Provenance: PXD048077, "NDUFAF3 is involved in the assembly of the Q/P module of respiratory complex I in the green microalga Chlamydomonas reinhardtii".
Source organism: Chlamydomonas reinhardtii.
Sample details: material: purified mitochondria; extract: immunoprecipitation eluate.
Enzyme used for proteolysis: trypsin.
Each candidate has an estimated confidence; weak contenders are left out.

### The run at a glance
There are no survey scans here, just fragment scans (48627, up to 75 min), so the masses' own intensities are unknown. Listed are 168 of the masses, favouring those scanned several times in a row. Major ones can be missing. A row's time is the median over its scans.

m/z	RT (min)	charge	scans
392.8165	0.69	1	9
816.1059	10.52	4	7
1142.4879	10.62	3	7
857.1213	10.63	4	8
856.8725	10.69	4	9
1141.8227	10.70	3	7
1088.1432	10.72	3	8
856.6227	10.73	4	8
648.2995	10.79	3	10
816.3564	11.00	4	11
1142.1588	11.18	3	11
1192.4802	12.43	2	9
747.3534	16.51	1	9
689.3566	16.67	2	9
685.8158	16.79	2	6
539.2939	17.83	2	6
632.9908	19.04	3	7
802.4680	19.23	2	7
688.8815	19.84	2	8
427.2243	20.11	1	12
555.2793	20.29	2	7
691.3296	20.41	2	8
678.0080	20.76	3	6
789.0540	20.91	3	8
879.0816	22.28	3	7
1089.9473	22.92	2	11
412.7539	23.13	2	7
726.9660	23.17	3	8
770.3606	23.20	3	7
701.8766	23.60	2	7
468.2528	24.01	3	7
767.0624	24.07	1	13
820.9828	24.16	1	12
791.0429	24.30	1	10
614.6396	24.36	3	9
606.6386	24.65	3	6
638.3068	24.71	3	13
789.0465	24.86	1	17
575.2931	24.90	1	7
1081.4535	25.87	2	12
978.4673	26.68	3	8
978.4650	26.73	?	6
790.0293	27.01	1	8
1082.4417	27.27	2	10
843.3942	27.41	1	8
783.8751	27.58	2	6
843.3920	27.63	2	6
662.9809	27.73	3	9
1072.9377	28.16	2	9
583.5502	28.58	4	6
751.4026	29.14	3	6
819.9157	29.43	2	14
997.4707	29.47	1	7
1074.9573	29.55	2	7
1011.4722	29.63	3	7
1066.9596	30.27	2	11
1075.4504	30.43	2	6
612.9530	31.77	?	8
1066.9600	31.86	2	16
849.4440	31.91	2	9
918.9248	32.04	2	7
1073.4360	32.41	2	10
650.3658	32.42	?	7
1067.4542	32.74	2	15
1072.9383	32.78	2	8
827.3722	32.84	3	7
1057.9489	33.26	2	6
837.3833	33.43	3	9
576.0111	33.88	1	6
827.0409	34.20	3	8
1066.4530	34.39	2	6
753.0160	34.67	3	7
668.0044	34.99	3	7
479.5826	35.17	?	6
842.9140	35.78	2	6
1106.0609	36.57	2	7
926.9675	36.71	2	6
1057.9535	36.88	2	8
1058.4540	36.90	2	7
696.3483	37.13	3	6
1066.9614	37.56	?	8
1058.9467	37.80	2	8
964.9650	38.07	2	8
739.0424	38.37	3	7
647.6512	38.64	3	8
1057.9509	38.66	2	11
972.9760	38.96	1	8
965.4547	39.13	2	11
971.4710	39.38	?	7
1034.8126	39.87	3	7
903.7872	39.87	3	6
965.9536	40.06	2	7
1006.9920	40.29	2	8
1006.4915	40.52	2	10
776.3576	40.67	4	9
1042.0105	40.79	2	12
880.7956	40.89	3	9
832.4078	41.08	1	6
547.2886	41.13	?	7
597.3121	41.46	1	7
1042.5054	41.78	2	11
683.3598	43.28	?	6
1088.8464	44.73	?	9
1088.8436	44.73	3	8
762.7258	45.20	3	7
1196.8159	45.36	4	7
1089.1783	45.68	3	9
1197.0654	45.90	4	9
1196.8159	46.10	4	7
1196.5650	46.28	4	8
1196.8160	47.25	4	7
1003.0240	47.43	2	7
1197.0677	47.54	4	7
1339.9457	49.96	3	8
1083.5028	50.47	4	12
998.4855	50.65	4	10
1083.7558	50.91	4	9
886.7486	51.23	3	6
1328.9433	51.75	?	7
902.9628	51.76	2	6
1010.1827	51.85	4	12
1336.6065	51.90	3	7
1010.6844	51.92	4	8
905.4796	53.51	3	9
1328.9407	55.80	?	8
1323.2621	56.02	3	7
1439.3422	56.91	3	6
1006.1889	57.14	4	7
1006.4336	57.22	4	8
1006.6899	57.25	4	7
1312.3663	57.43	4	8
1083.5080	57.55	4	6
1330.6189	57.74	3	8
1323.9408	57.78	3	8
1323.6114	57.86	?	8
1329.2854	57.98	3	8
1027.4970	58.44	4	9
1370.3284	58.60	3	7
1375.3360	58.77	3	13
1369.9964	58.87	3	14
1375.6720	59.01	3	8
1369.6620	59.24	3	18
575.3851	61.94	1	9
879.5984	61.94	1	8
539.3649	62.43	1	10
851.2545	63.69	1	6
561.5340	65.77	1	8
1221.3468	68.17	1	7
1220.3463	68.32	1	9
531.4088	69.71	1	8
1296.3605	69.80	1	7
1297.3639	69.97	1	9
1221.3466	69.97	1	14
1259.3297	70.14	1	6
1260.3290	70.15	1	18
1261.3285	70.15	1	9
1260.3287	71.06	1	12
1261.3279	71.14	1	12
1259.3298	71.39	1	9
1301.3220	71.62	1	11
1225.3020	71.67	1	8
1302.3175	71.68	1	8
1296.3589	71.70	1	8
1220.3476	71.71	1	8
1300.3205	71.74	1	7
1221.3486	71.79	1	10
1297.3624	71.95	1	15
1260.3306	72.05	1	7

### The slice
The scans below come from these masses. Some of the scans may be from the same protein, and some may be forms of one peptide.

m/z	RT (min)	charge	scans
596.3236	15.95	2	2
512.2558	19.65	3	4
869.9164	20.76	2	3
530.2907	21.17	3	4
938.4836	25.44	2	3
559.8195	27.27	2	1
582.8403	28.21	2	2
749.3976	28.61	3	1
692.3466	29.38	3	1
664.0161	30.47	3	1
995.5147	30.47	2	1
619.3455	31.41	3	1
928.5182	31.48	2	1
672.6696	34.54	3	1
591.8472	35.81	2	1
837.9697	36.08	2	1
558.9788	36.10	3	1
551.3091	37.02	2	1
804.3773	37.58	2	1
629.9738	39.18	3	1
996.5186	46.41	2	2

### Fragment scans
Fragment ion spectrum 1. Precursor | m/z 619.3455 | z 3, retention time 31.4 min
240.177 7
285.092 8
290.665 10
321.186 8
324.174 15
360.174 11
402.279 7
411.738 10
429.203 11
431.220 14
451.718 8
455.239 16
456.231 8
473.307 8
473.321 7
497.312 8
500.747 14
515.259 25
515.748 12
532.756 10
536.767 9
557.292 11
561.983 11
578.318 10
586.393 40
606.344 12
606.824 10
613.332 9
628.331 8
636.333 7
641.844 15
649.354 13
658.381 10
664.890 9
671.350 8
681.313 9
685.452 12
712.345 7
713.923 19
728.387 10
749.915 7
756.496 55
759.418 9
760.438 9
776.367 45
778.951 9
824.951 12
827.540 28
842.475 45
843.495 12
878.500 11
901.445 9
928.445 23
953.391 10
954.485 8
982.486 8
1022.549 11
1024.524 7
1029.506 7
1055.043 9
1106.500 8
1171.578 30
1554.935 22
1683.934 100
Best match: TAEQVRSEQAAVLAAAIK
Posterior probability: 99%
Alternatives: nothing close
Protein: Uncharacterized protein (CHLRE_13g581600v5, A8HTX7)
Peak labels: {"y4": 402.279, "y5": 473.307, "b9(2+)": 515.259, "y16(3+)": 561.983, "y6": 586.393, "precursor-H2O(3+)": 613.332, "y7": 685.452, "y14(2+)": 713.923, "y8": 756.496, "y9": 827.540, "y16(2+)": 842.475, "b8": 901.445, "b9": 1029.506, "b11": 1171.578, "y16": 1683.934}

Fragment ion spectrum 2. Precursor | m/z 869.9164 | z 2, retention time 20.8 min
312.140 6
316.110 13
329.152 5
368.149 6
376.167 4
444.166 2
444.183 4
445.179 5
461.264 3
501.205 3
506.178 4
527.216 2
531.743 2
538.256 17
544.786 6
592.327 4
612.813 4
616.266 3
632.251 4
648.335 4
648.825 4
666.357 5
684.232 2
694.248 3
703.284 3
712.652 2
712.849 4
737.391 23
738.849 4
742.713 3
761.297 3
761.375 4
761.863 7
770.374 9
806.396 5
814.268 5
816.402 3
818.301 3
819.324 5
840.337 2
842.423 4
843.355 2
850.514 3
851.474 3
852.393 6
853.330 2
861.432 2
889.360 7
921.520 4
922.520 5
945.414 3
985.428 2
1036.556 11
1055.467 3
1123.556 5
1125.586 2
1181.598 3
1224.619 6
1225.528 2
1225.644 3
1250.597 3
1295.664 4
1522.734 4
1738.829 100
Best match: GAADEATSDALAKEYAR
Posterior probability: 99%
Alternatives: nothing close
Protein: Uncharacterized protein (CHLRE_13g581600v5, A8HTX7)
Peak labels: {"b5": 444.166, "y8(2+)": 461.264, "y4": 538.256, "y11(2+)": 612.813, "b7": 616.266, "y12(2+)": 648.335, "y5": 666.357, "b8": 703.284, "y13(2+)": 712.849, "y6": 737.391, "y14-H2O(2+)": 761.375, "y14-NH3(2+)": 761.863, "y14(2+)": 770.374, "b9": 818.301, "b10": 889.360, "y8": 921.520, "y8 13C": 922.520, "y9": 1036.556, "b12-H2O": 1055.467, "y10": 1123.556, "y11": 1224.619, "y12": 1295.664, "precursor": 1738.829}

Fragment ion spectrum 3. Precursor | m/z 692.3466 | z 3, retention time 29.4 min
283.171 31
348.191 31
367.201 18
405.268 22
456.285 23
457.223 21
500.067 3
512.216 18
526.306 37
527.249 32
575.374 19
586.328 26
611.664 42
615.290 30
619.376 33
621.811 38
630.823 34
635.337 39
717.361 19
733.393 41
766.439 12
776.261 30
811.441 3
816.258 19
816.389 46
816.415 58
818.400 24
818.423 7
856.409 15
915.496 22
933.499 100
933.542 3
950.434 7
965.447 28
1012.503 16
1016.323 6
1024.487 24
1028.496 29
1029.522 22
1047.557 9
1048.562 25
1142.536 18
Best match: KDVLYNLSNPDPDAEASVK
Posterior probability: 90%
Alternatives: nothing close
Protein: Uncharacterized protein (CHLRE_13g581600v5, A8HTX7)
Peak labels: {"b6(2+)": 367.201, "b4": 456.285, "y9-H2O(2+)": 457.223, "y6-H2O": 586.328, "y12(2+)": 615.290, "b11-NH3(2+)": 621.811, "b6": 733.393, "y8": 816.415, "b8-H2O": 915.496, "y10": 1028.496, "b9": 1047.557, "y11": 1142.536}

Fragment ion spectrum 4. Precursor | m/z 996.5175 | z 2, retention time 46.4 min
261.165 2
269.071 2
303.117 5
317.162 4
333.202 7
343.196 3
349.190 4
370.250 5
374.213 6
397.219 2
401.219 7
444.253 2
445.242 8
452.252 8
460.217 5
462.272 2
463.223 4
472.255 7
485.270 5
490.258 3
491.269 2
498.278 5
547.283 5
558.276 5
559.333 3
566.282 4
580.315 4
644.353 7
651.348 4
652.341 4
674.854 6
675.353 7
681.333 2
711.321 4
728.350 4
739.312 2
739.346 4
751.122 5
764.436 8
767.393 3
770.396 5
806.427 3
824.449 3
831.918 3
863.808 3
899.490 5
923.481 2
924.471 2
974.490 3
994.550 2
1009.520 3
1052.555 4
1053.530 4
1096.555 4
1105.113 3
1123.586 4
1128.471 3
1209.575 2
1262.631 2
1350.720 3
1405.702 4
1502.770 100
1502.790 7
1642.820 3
Best match: LFASAPGPQEMVLAQSFAK
Posterior probability: 99%
Alternatives: nothing close
Protein: Aspartate aminotransferase (CHLRE_09g387726v5, A8J129)
Peak labels: {"b4-H2O": 401.219, "y4": 452.252, "a5": 462.272, "b5-H2O": 472.255, "b5": 490.258, "y5": 580.315, "b7": 644.353, "y6": 651.348, "y12(2+)": 674.854, "y12(2+) 13C": 675.353, "y7": 764.436, "y9": 994.550, "y10": 1123.586, "y13": 1405.702, "y14": 1502.770, "y16-H2O": 1642.820}

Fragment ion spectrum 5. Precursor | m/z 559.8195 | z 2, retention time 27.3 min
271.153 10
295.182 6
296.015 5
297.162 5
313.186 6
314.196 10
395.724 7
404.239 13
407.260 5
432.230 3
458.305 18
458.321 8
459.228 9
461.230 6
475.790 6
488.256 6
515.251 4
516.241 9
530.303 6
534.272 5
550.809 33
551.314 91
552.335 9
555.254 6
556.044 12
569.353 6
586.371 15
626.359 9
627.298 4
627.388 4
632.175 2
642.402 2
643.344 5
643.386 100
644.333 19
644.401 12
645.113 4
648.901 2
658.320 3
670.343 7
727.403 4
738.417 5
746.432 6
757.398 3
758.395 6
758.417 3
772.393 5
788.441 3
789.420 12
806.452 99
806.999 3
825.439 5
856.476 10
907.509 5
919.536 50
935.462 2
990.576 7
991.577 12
Best match: QALYGQLVAR
Posterior probability: 99%
Alternatives: nothing close
Protein: Aspartate aminotransferase (CHLRE_09g387726v5, A8J129)
Peak labels: {"b3-H2O": 295.182, "b3": 313.186, "y4": 458.305, "b4-NH3": 459.228, "b5-H2O": 515.251, "b5-NH3": 516.241, "precursor-H2O(2+)": 550.809, "precursor-NH3(2+)": 551.314, "y5": 586.371, "y6-NH3": 626.359, "y6": 643.386, "b7-NH3": 757.398, "y7-NH3": 789.420, "y7": 806.452, "y8": 919.536, "y9": 990.576}

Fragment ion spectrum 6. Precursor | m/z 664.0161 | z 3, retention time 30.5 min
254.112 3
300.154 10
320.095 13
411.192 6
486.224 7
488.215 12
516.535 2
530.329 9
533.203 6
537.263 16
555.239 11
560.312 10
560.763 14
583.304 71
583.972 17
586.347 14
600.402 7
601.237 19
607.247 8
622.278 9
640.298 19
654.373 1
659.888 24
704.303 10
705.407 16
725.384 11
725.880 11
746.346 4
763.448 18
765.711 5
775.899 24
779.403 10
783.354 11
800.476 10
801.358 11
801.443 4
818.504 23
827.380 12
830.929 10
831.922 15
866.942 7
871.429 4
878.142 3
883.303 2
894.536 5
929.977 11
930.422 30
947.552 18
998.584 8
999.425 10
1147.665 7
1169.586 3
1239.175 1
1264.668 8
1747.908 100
Best match: LEPTTADDSLELTSKIEK
Posterior probability: 90%
Alternatives: nothing close
Protein: Uncharacterized protein (CHLRE_13g581600v5, A8HTX7)
Peak labels: {"internal-PTTAD": 486.224, "y16(3+)": 583.304, "y7": 818.504, "y17-H2O(2+)": 929.977, "b9": 930.422, "y8": 947.552, "y10": 1147.665, "y16": 1747.908}

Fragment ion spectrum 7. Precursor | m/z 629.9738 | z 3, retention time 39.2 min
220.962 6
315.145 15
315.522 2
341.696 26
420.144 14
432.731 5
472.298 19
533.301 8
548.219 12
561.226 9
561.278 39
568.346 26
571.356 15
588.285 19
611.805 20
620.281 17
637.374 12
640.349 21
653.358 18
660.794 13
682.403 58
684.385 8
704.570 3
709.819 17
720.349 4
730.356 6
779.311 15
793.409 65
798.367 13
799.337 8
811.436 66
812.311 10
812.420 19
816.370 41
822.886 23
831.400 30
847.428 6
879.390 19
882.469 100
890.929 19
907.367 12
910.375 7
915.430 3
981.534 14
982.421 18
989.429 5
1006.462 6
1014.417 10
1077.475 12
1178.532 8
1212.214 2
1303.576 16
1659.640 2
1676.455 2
Best match: VQWFDAC(cam)VAENPAVGPK
Posterior probability: 90%
Alternatives: nothing close
Protein: Uncharacterized protein (CHLRE_13g581600v5, A8HTX7)
Peak labels: {"y7(2+)": 341.696, "y9-H2O(2+)": 432.731, "b4": 561.278, "y6": 568.346, "y8-H2O": 793.409, "y8": 811.436, "y9": 882.469, "b7": 907.367, "y10": 981.534, "b8-NH3": 989.429, "b8": 1006.462, "b9": 1077.475}

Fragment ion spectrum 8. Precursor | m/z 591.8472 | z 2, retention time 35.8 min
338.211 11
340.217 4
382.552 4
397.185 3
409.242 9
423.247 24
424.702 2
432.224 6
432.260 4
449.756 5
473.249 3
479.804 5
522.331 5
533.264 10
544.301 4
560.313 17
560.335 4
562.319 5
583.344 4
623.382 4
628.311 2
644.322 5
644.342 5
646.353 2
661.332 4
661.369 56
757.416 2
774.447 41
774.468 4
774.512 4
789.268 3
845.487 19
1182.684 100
Best match: (pyro)-QLLALTQERK
Posterior probability: 99%
Alternatives: nothing close
Protein: Aspartate aminotransferase (CHLRE_09g387726v5, A8J129)
Peak labels: {"b3": 338.211, "b4": 409.242, "y7(2+)": 423.247, "y3": 432.260, "b5": 522.331, "y4": 560.313, "precursor-NH3(2+)": 583.344, "b6": 623.382, "y5-NH3": 644.342, "y5": 661.369, "y6-NH3": 757.416, "y6": 774.447, "y7": 845.487, "precursor": 1182.684}

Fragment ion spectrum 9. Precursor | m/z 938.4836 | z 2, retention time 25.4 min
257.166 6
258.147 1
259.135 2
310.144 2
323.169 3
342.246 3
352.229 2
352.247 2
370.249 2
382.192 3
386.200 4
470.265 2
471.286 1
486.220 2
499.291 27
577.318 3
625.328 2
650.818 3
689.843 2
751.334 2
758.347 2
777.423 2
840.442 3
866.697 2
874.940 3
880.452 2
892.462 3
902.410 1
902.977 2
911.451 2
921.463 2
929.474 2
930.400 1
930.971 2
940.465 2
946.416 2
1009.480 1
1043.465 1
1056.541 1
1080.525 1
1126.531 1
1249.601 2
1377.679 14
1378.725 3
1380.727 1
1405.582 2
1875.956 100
Best match: GAKLEPTTADDSLELTSK
Posterior probability: 90%
Alternatives: nothing close
Protein: Uncharacterized protein (CHLRE_13g581600v5, A8HTX7)
Peak labels: {"b4-H2O": 352.229, "b4": 370.249, "internal-PTTAD": 486.220, "b5": 499.291, "y5": 577.318, "y7": 777.423, "y8": 892.462, "precursor-H2O(2+)": 929.474, "y13": 1377.679, "precursor": 1875.956}

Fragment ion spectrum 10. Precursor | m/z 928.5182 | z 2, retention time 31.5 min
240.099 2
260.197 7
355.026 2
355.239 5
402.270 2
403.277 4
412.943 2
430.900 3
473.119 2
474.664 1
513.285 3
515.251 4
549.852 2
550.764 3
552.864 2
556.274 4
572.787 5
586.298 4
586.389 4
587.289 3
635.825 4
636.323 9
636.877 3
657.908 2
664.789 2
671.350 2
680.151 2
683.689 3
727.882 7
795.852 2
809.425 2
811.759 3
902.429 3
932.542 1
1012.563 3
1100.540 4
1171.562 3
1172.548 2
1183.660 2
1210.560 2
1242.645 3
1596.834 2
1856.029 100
Same neutral mass as scan 1, in a different charge state and at about the same time. Recurring here: scan 1's b9(2+), b11, y4 and y6.
Best match: TAEQVRSEQAAVLAAAIK
Posterior probability: 90%
Alternatives: nothing close
Protein: Uncharacterized protein (CHLRE_13g581600v5, A8HTX7)
Peak labels: {"y2": 260.197, "y4": 402.270, "b9(2+)": 515.251, "b10(2+)": 550.764, "b11(2+)": 586.298, "y6": 586.389, "b12(2+)": 635.825, "b14(2+)": 727.882, "b10": 1100.540, "b11": 1171.562, "b16": 1596.834, "precursor": 1856.029}

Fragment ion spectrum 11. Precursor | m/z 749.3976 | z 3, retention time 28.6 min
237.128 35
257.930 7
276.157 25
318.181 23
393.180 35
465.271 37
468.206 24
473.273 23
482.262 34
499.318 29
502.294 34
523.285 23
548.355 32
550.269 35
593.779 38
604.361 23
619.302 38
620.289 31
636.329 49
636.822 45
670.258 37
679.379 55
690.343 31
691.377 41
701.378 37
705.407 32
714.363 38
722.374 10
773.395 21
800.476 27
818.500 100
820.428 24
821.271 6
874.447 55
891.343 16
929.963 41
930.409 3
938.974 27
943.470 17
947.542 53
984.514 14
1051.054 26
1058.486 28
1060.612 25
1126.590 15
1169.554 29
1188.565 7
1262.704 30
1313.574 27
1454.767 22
Best match: GAKLEPTTADDSLELTSKIEK
Posterior probability: 99%
Alternatives: nothing close
Protein: Uncharacterized protein (CHLRE_13g581600v5, A8HTX7)
Peak labels: {"y2": 276.157, "y8-H2O(2+)": 465.271, "b5-NH3": 482.262, "y4-H2O": 499.318, "b11(2+)": 550.269, "b12(2+)": 593.779, "y5": 604.361, "b7-H2O": 679.379, "y6": 705.407, "y7-H2O": 800.476, "y7": 818.500, "y16(2+)": 874.447, "y17-H2O(2+)": 929.963, "y17(2+)": 938.974, "y8": 947.542, "b10": 984.514, "y19-NH3(2+)": 1051.054, "y9": 1060.612, "b12-NH3": 1169.554, "y11": 1262.704}

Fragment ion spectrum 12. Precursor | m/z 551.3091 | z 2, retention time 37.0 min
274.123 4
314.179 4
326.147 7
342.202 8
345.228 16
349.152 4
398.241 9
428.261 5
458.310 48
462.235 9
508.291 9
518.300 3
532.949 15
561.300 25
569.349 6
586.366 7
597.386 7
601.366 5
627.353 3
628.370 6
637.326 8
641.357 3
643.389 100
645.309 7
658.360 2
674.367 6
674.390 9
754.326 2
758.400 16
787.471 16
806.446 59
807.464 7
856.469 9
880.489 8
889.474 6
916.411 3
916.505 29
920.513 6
Compared with scan 5, the neutral mass is about 17.02 Da lighter. Shared peaks include that scan's y4, y5, y6 and y7.
Best match: (pyro)-QALYGQLVAR
Posterior probability: 99%
Alternatives: nothing close
Protein: Aspartate aminotransferase (CHLRE_09g387726v5, A8J129)
Peak labels: {"y3": 345.228, "internal-YGQ": 349.152, "internal-GQLV": 398.241, "y4": 458.310, "internal-LYGQ": 462.235, "y5-NH3": 569.349, "y5": 586.366, "y6": 643.389, "y7": 806.446, "b8": 856.469}

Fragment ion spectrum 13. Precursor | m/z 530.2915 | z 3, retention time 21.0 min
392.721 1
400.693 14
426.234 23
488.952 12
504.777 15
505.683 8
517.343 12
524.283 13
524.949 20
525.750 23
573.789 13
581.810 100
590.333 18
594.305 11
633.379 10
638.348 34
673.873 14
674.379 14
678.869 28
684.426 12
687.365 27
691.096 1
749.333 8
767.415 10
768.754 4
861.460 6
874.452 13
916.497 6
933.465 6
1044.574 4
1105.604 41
Best match: ELALGPSHPAIRDGR
Posterior probability: 90%
Alternatives: nothing close
Protein: Aspartate aminotransferase (CHLRE_09g387726v5, A8J129)
Peak labels: {"y7(2+)": 392.721, "y9(2+)": 504.777, "precursor-H2O(3+)": 524.283, "y11(2+)": 581.810, "y12(2+)": 638.348, "y13(2+)": 673.873, "y13(2+) 13C": 674.379, "y7-NH3": 767.415, "y10": 1105.604}

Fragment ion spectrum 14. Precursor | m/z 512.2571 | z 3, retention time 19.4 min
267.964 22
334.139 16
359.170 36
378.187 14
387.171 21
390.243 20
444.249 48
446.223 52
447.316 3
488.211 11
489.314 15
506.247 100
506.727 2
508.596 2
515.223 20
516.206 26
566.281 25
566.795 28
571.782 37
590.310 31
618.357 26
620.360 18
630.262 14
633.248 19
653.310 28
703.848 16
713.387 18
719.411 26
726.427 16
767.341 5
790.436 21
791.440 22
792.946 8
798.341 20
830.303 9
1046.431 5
Best match: QAGFEDPATEVSKR
Posterior probability: 99%
Alternatives: nothing close
Protein: Uncharacterized protein (CHLRE_13g581600v5, A8HTX7)
Peak labels: {"internal-GFE": 334.139, "b4-NH3": 387.171, "y3": 390.243, "y8(2+)": 444.249, "y4": 489.314, "precursor-H2O(3+)": 506.247, "b5-H2O": 515.223, "b5-NH3": 516.206, "y10(2+)": 566.281, "y5": 618.357, "b6-H2O": 630.262, "y13(2+)": 703.848, "y6": 719.411, "y7": 790.436, "b8-H2O": 798.341, "b10": 1046.431}

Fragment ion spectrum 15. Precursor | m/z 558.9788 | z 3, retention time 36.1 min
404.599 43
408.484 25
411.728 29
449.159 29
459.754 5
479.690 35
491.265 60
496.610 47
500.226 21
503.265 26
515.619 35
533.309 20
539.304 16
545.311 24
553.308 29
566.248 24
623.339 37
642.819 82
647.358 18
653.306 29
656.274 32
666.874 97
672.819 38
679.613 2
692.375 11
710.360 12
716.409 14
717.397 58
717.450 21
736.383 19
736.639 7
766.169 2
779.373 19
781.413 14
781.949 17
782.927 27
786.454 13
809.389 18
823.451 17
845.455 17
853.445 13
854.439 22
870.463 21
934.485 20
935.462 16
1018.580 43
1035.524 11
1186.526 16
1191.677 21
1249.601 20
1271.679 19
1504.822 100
Best match: LGATAATADSVKELLSK
Posterior probability: 90%
Alternatives: nothing close
Protein: Uncharacterized protein (CHLRE_13g581600v5, A8HTX7)
Peak labels: {"y10(2+)": 545.311, "precursor-NH3(3+)": 553.308, "y13(2+)": 666.874, "y14(2+)": 717.397, "y6": 717.450, "y9": 1018.580, "y15": 1504.822}

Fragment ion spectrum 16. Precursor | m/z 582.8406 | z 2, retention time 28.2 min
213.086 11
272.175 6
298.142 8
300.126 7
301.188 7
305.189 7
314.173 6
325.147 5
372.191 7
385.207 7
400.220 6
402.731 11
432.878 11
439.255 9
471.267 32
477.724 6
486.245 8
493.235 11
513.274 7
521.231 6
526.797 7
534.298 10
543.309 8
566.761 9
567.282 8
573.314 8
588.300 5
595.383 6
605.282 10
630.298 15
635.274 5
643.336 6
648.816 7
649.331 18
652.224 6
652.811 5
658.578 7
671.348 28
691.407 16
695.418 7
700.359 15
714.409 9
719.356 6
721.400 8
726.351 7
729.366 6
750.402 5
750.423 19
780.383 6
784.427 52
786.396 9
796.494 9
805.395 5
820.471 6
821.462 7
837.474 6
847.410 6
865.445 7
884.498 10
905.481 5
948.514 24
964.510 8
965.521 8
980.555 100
Best match: LAPVLEAAQPR
Posterior probability: 99%
Alternatives: nothing close
Protein: SCP2 domain-containing protein (CHLRE_14g633550v5, A8IUL9)
Peak labels: {"y2": 272.175, "internal-LEA": 314.173, "internal-LEAA": 385.207, "internal-PVLE": 439.255, "y4": 471.267, "y6": 671.348, "y7": 784.427, "y9": 980.555}

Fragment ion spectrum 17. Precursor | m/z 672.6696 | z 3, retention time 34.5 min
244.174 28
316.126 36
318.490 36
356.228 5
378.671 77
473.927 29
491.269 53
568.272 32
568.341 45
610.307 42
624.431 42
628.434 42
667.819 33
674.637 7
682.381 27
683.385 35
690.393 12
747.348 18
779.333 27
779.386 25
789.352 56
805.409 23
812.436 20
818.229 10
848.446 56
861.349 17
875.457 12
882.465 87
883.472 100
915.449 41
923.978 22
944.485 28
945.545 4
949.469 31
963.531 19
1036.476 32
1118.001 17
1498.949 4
Best match: KVQWFDAC(cam)VAENPAVGPK
Posterior probability: 90%
Alternatives: nothing close
Protein: Uncharacterized protein (CHLRE_13g581600v5, A8HTX7)
Peak labels: {"b3": 356.228, "y10(2+)": 491.269, "y6": 568.341, "b11(2+)": 667.819, "y7": 682.381, "b7": 875.457, "y9": 882.465, "y10-H2O": 963.531}

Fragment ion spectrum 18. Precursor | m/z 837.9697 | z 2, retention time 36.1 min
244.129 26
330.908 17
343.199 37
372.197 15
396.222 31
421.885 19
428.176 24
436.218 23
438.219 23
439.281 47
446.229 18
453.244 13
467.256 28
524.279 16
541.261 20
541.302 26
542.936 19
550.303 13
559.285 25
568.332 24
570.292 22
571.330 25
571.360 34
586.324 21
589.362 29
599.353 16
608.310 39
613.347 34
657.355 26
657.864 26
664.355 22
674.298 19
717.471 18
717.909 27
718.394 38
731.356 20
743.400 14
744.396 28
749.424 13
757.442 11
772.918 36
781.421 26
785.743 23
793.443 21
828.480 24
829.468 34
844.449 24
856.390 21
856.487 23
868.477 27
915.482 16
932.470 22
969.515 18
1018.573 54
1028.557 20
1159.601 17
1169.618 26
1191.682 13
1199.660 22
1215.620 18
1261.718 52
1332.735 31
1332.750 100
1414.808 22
Best match: LGATAATADSVKELLSK
Posterior probability: 90%
Alternatives: nothing close
Protein: Uncharacterized protein (CHLRE_13g581600v5, A8HTX7)
Peak labels: {"internal-ATA": 244.129, "b4": 343.199, "b5-H2O": 396.222, "b6-H2O": 467.256, "b7": 586.324, "y5": 589.362, "b13(2+)": 608.310, "b8": 657.355, "y13-H2O(2+)": 657.864, "y15-NH3(2+)": 744.396, "y16-NH3(2+)": 772.918, "y16(2+)": 781.421, "precursor-NH3(2+)": 829.468, "y9": 1018.573, "b13": 1215.620, "y12": 1261.718, "y13": 1332.735}

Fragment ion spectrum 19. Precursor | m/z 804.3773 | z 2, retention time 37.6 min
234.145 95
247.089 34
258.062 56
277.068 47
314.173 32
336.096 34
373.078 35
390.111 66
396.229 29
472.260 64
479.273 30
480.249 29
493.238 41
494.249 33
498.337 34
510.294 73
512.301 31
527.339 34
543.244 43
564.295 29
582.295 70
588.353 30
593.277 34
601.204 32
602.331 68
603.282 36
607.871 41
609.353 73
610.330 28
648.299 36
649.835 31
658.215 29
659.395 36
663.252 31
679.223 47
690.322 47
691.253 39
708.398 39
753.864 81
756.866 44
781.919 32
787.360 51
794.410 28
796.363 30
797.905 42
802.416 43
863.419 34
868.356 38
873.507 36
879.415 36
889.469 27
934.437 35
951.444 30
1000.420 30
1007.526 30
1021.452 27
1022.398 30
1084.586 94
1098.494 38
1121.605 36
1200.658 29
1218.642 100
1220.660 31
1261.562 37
Best match: NC(cam)DPNGPLMVYISK
Posterior probability: 99%
Alternatives: nothing close
Protein: Elongation factor Tu, chloroplastic (CHLRE_12g516200v5, A8JHX9)
Peak labels: {"y2": 234.145, "a2": 247.089, "b3-NH3": 373.078, "b3": 390.111, "y4": 510.294, "b5": 601.204, "y5": 609.353, "b6": 658.215, "b8": 868.356, "y10": 1121.605, "y11-H2O": 1200.658, "y11": 1218.642}

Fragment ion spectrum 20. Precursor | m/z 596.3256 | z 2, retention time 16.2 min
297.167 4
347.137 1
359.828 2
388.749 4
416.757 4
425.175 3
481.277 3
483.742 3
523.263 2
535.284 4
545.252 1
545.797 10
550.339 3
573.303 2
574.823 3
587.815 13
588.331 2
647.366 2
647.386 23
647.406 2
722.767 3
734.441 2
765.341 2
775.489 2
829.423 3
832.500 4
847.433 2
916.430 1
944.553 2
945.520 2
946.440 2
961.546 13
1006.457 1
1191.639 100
Best match: TEEGKPYVLR
Posterior probability: 99%
Alternatives: nothing close
Protein: Aspartate aminotransferase (CHLRE_09g387726v5, A8J129)
Peak labels: {"y7(2+)": 416.757, "y8(2+)": 481.277, "b5": 545.252, "y9(2+)": 545.797, "y4": 550.339, "precursor-NH3(2+)": 587.815, "y5": 647.386, "y6": 775.489, "y7": 832.500, "y8": 961.546, "precursor": 1191.639}

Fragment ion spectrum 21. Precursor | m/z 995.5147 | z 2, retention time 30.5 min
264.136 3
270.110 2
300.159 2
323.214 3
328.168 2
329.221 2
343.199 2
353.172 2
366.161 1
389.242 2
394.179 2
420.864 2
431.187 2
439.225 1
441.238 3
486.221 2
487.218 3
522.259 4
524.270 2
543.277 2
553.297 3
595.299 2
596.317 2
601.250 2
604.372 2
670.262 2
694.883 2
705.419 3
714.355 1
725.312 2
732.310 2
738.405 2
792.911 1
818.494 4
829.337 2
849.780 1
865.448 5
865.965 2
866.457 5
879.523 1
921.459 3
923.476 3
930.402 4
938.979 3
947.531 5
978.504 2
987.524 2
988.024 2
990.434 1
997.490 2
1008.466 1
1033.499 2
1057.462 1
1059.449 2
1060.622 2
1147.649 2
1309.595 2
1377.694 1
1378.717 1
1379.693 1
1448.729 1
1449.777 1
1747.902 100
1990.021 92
Same neutral mass as scan 6, at another charge and at about the same time. The peaks in common include scan 6's b9, y7, y8, y10 and y16.
Best match: LEPTTADDSLELTSKIEK
Posterior probability: 99%
Alternatives: nothing close
Protein: Uncharacterized protein (CHLRE_13g581600v5, A8HTX7)
Peak labels: {"y3": 389.242, "b4": 441.238, "internal-PTTAD": 486.221, "b5-H2O": 524.270, "b6-H2O": 595.299, "y5": 604.372, "y6": 705.419, "y7": 818.494, "y16-H2O(2+)": 865.448, "b9": 930.402, "y17(2+)": 938.979, "y8": 947.531, "y9": 1060.622, "y10": 1147.649, "y12": 1377.694, "y13": 1448.729, "y16": 1747.902, "precursor": 1990.021}

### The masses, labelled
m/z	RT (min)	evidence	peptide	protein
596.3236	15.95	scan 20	TEEGKPYVLR	Aspartate aminotransferase (A8J129)
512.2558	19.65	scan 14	QAGFEDPATEVSKR	Uncharacterized protein (A8HTX7)
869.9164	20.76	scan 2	GAADEATSDALAKEYAR	Uncharacterized protein (A8HTX7)
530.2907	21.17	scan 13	ELALGPSHPAIRDGR	Aspartate aminotransferase (A8J129)
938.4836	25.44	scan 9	GAKLEPTTADDSLELTSK	Uncharacterized protein (A8HTX7)
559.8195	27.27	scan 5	QALYGQLVAR	Aspartate aminotransferase (A8J129)
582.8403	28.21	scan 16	LAPVLEAAQPR	SCP2 domain-containing protein (A8IUL9)
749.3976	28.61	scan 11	GAKLEPTTADDSLELTSKIEK	Uncharacterized protein (A8HTX7)
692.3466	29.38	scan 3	KDVLYNLSNPDPDAEASVK	Uncharacterized protein (A8HTX7)
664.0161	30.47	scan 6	LEPTTADDSLELTSKIEK	Uncharacterized protein (A8HTX7)
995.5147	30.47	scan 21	LEPTTADDSLELTSKIEK	Uncharacterized protein (A8HTX7)
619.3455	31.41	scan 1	TAEQVRSEQAAVLAAAIK	Uncharacterized protein (A8HTX7)
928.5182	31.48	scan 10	TAEQVRSEQAAVLAAAIK	Uncharacterized protein (A8HTX7)
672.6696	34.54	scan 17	KVQWFDAC(cam)VAENPAVGPK	Uncharacterized protein (A8HTX7)
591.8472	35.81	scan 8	(pyro)-QLLALTQERK	Aspartate aminotransferase (A8J129)
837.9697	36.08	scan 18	LGATAATADSVKELLSK	Uncharacterized protein (A8HTX7)
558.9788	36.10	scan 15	LGATAATADSVKELLSK	Uncharacterized protein (A8HTX7)
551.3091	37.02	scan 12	(pyro)-QALYGQLVAR	Aspartate aminotransferase (A8J129)
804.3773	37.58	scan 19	NC(cam)DPNGPLMVYISK	Elongation factor Tu, chloroplastic (A8JHX9)
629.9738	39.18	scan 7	VQWFDAC(cam)VAENPAVGPK	Uncharacterized protein (A8HTX7)
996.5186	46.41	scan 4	LFASAPGPQEMVLAQSFAK	Aspartate aminotransferase (A8J129)

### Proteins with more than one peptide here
- Scans 1, 2, 3, 6, 7, 9, 10, 11, 14, 15, 17, 18 and 21: 10 peptides of Uncharacterized protein (CHLRE_13g581600v5, A8HTX7). These scans cover residues 37-55, 64-84, 126-156, 220-236, 268-285 and 305-322 of its 325 residues.
- Scans 4, 5, 8, 12, 13 and 20: 5 peptides of Aspartate aminotransferase (CHLRE_09g387726v5, A8J129). These scans cover residues 62-71, 105-119, 224-233, 259-277 and 354-363 of its 433 residues.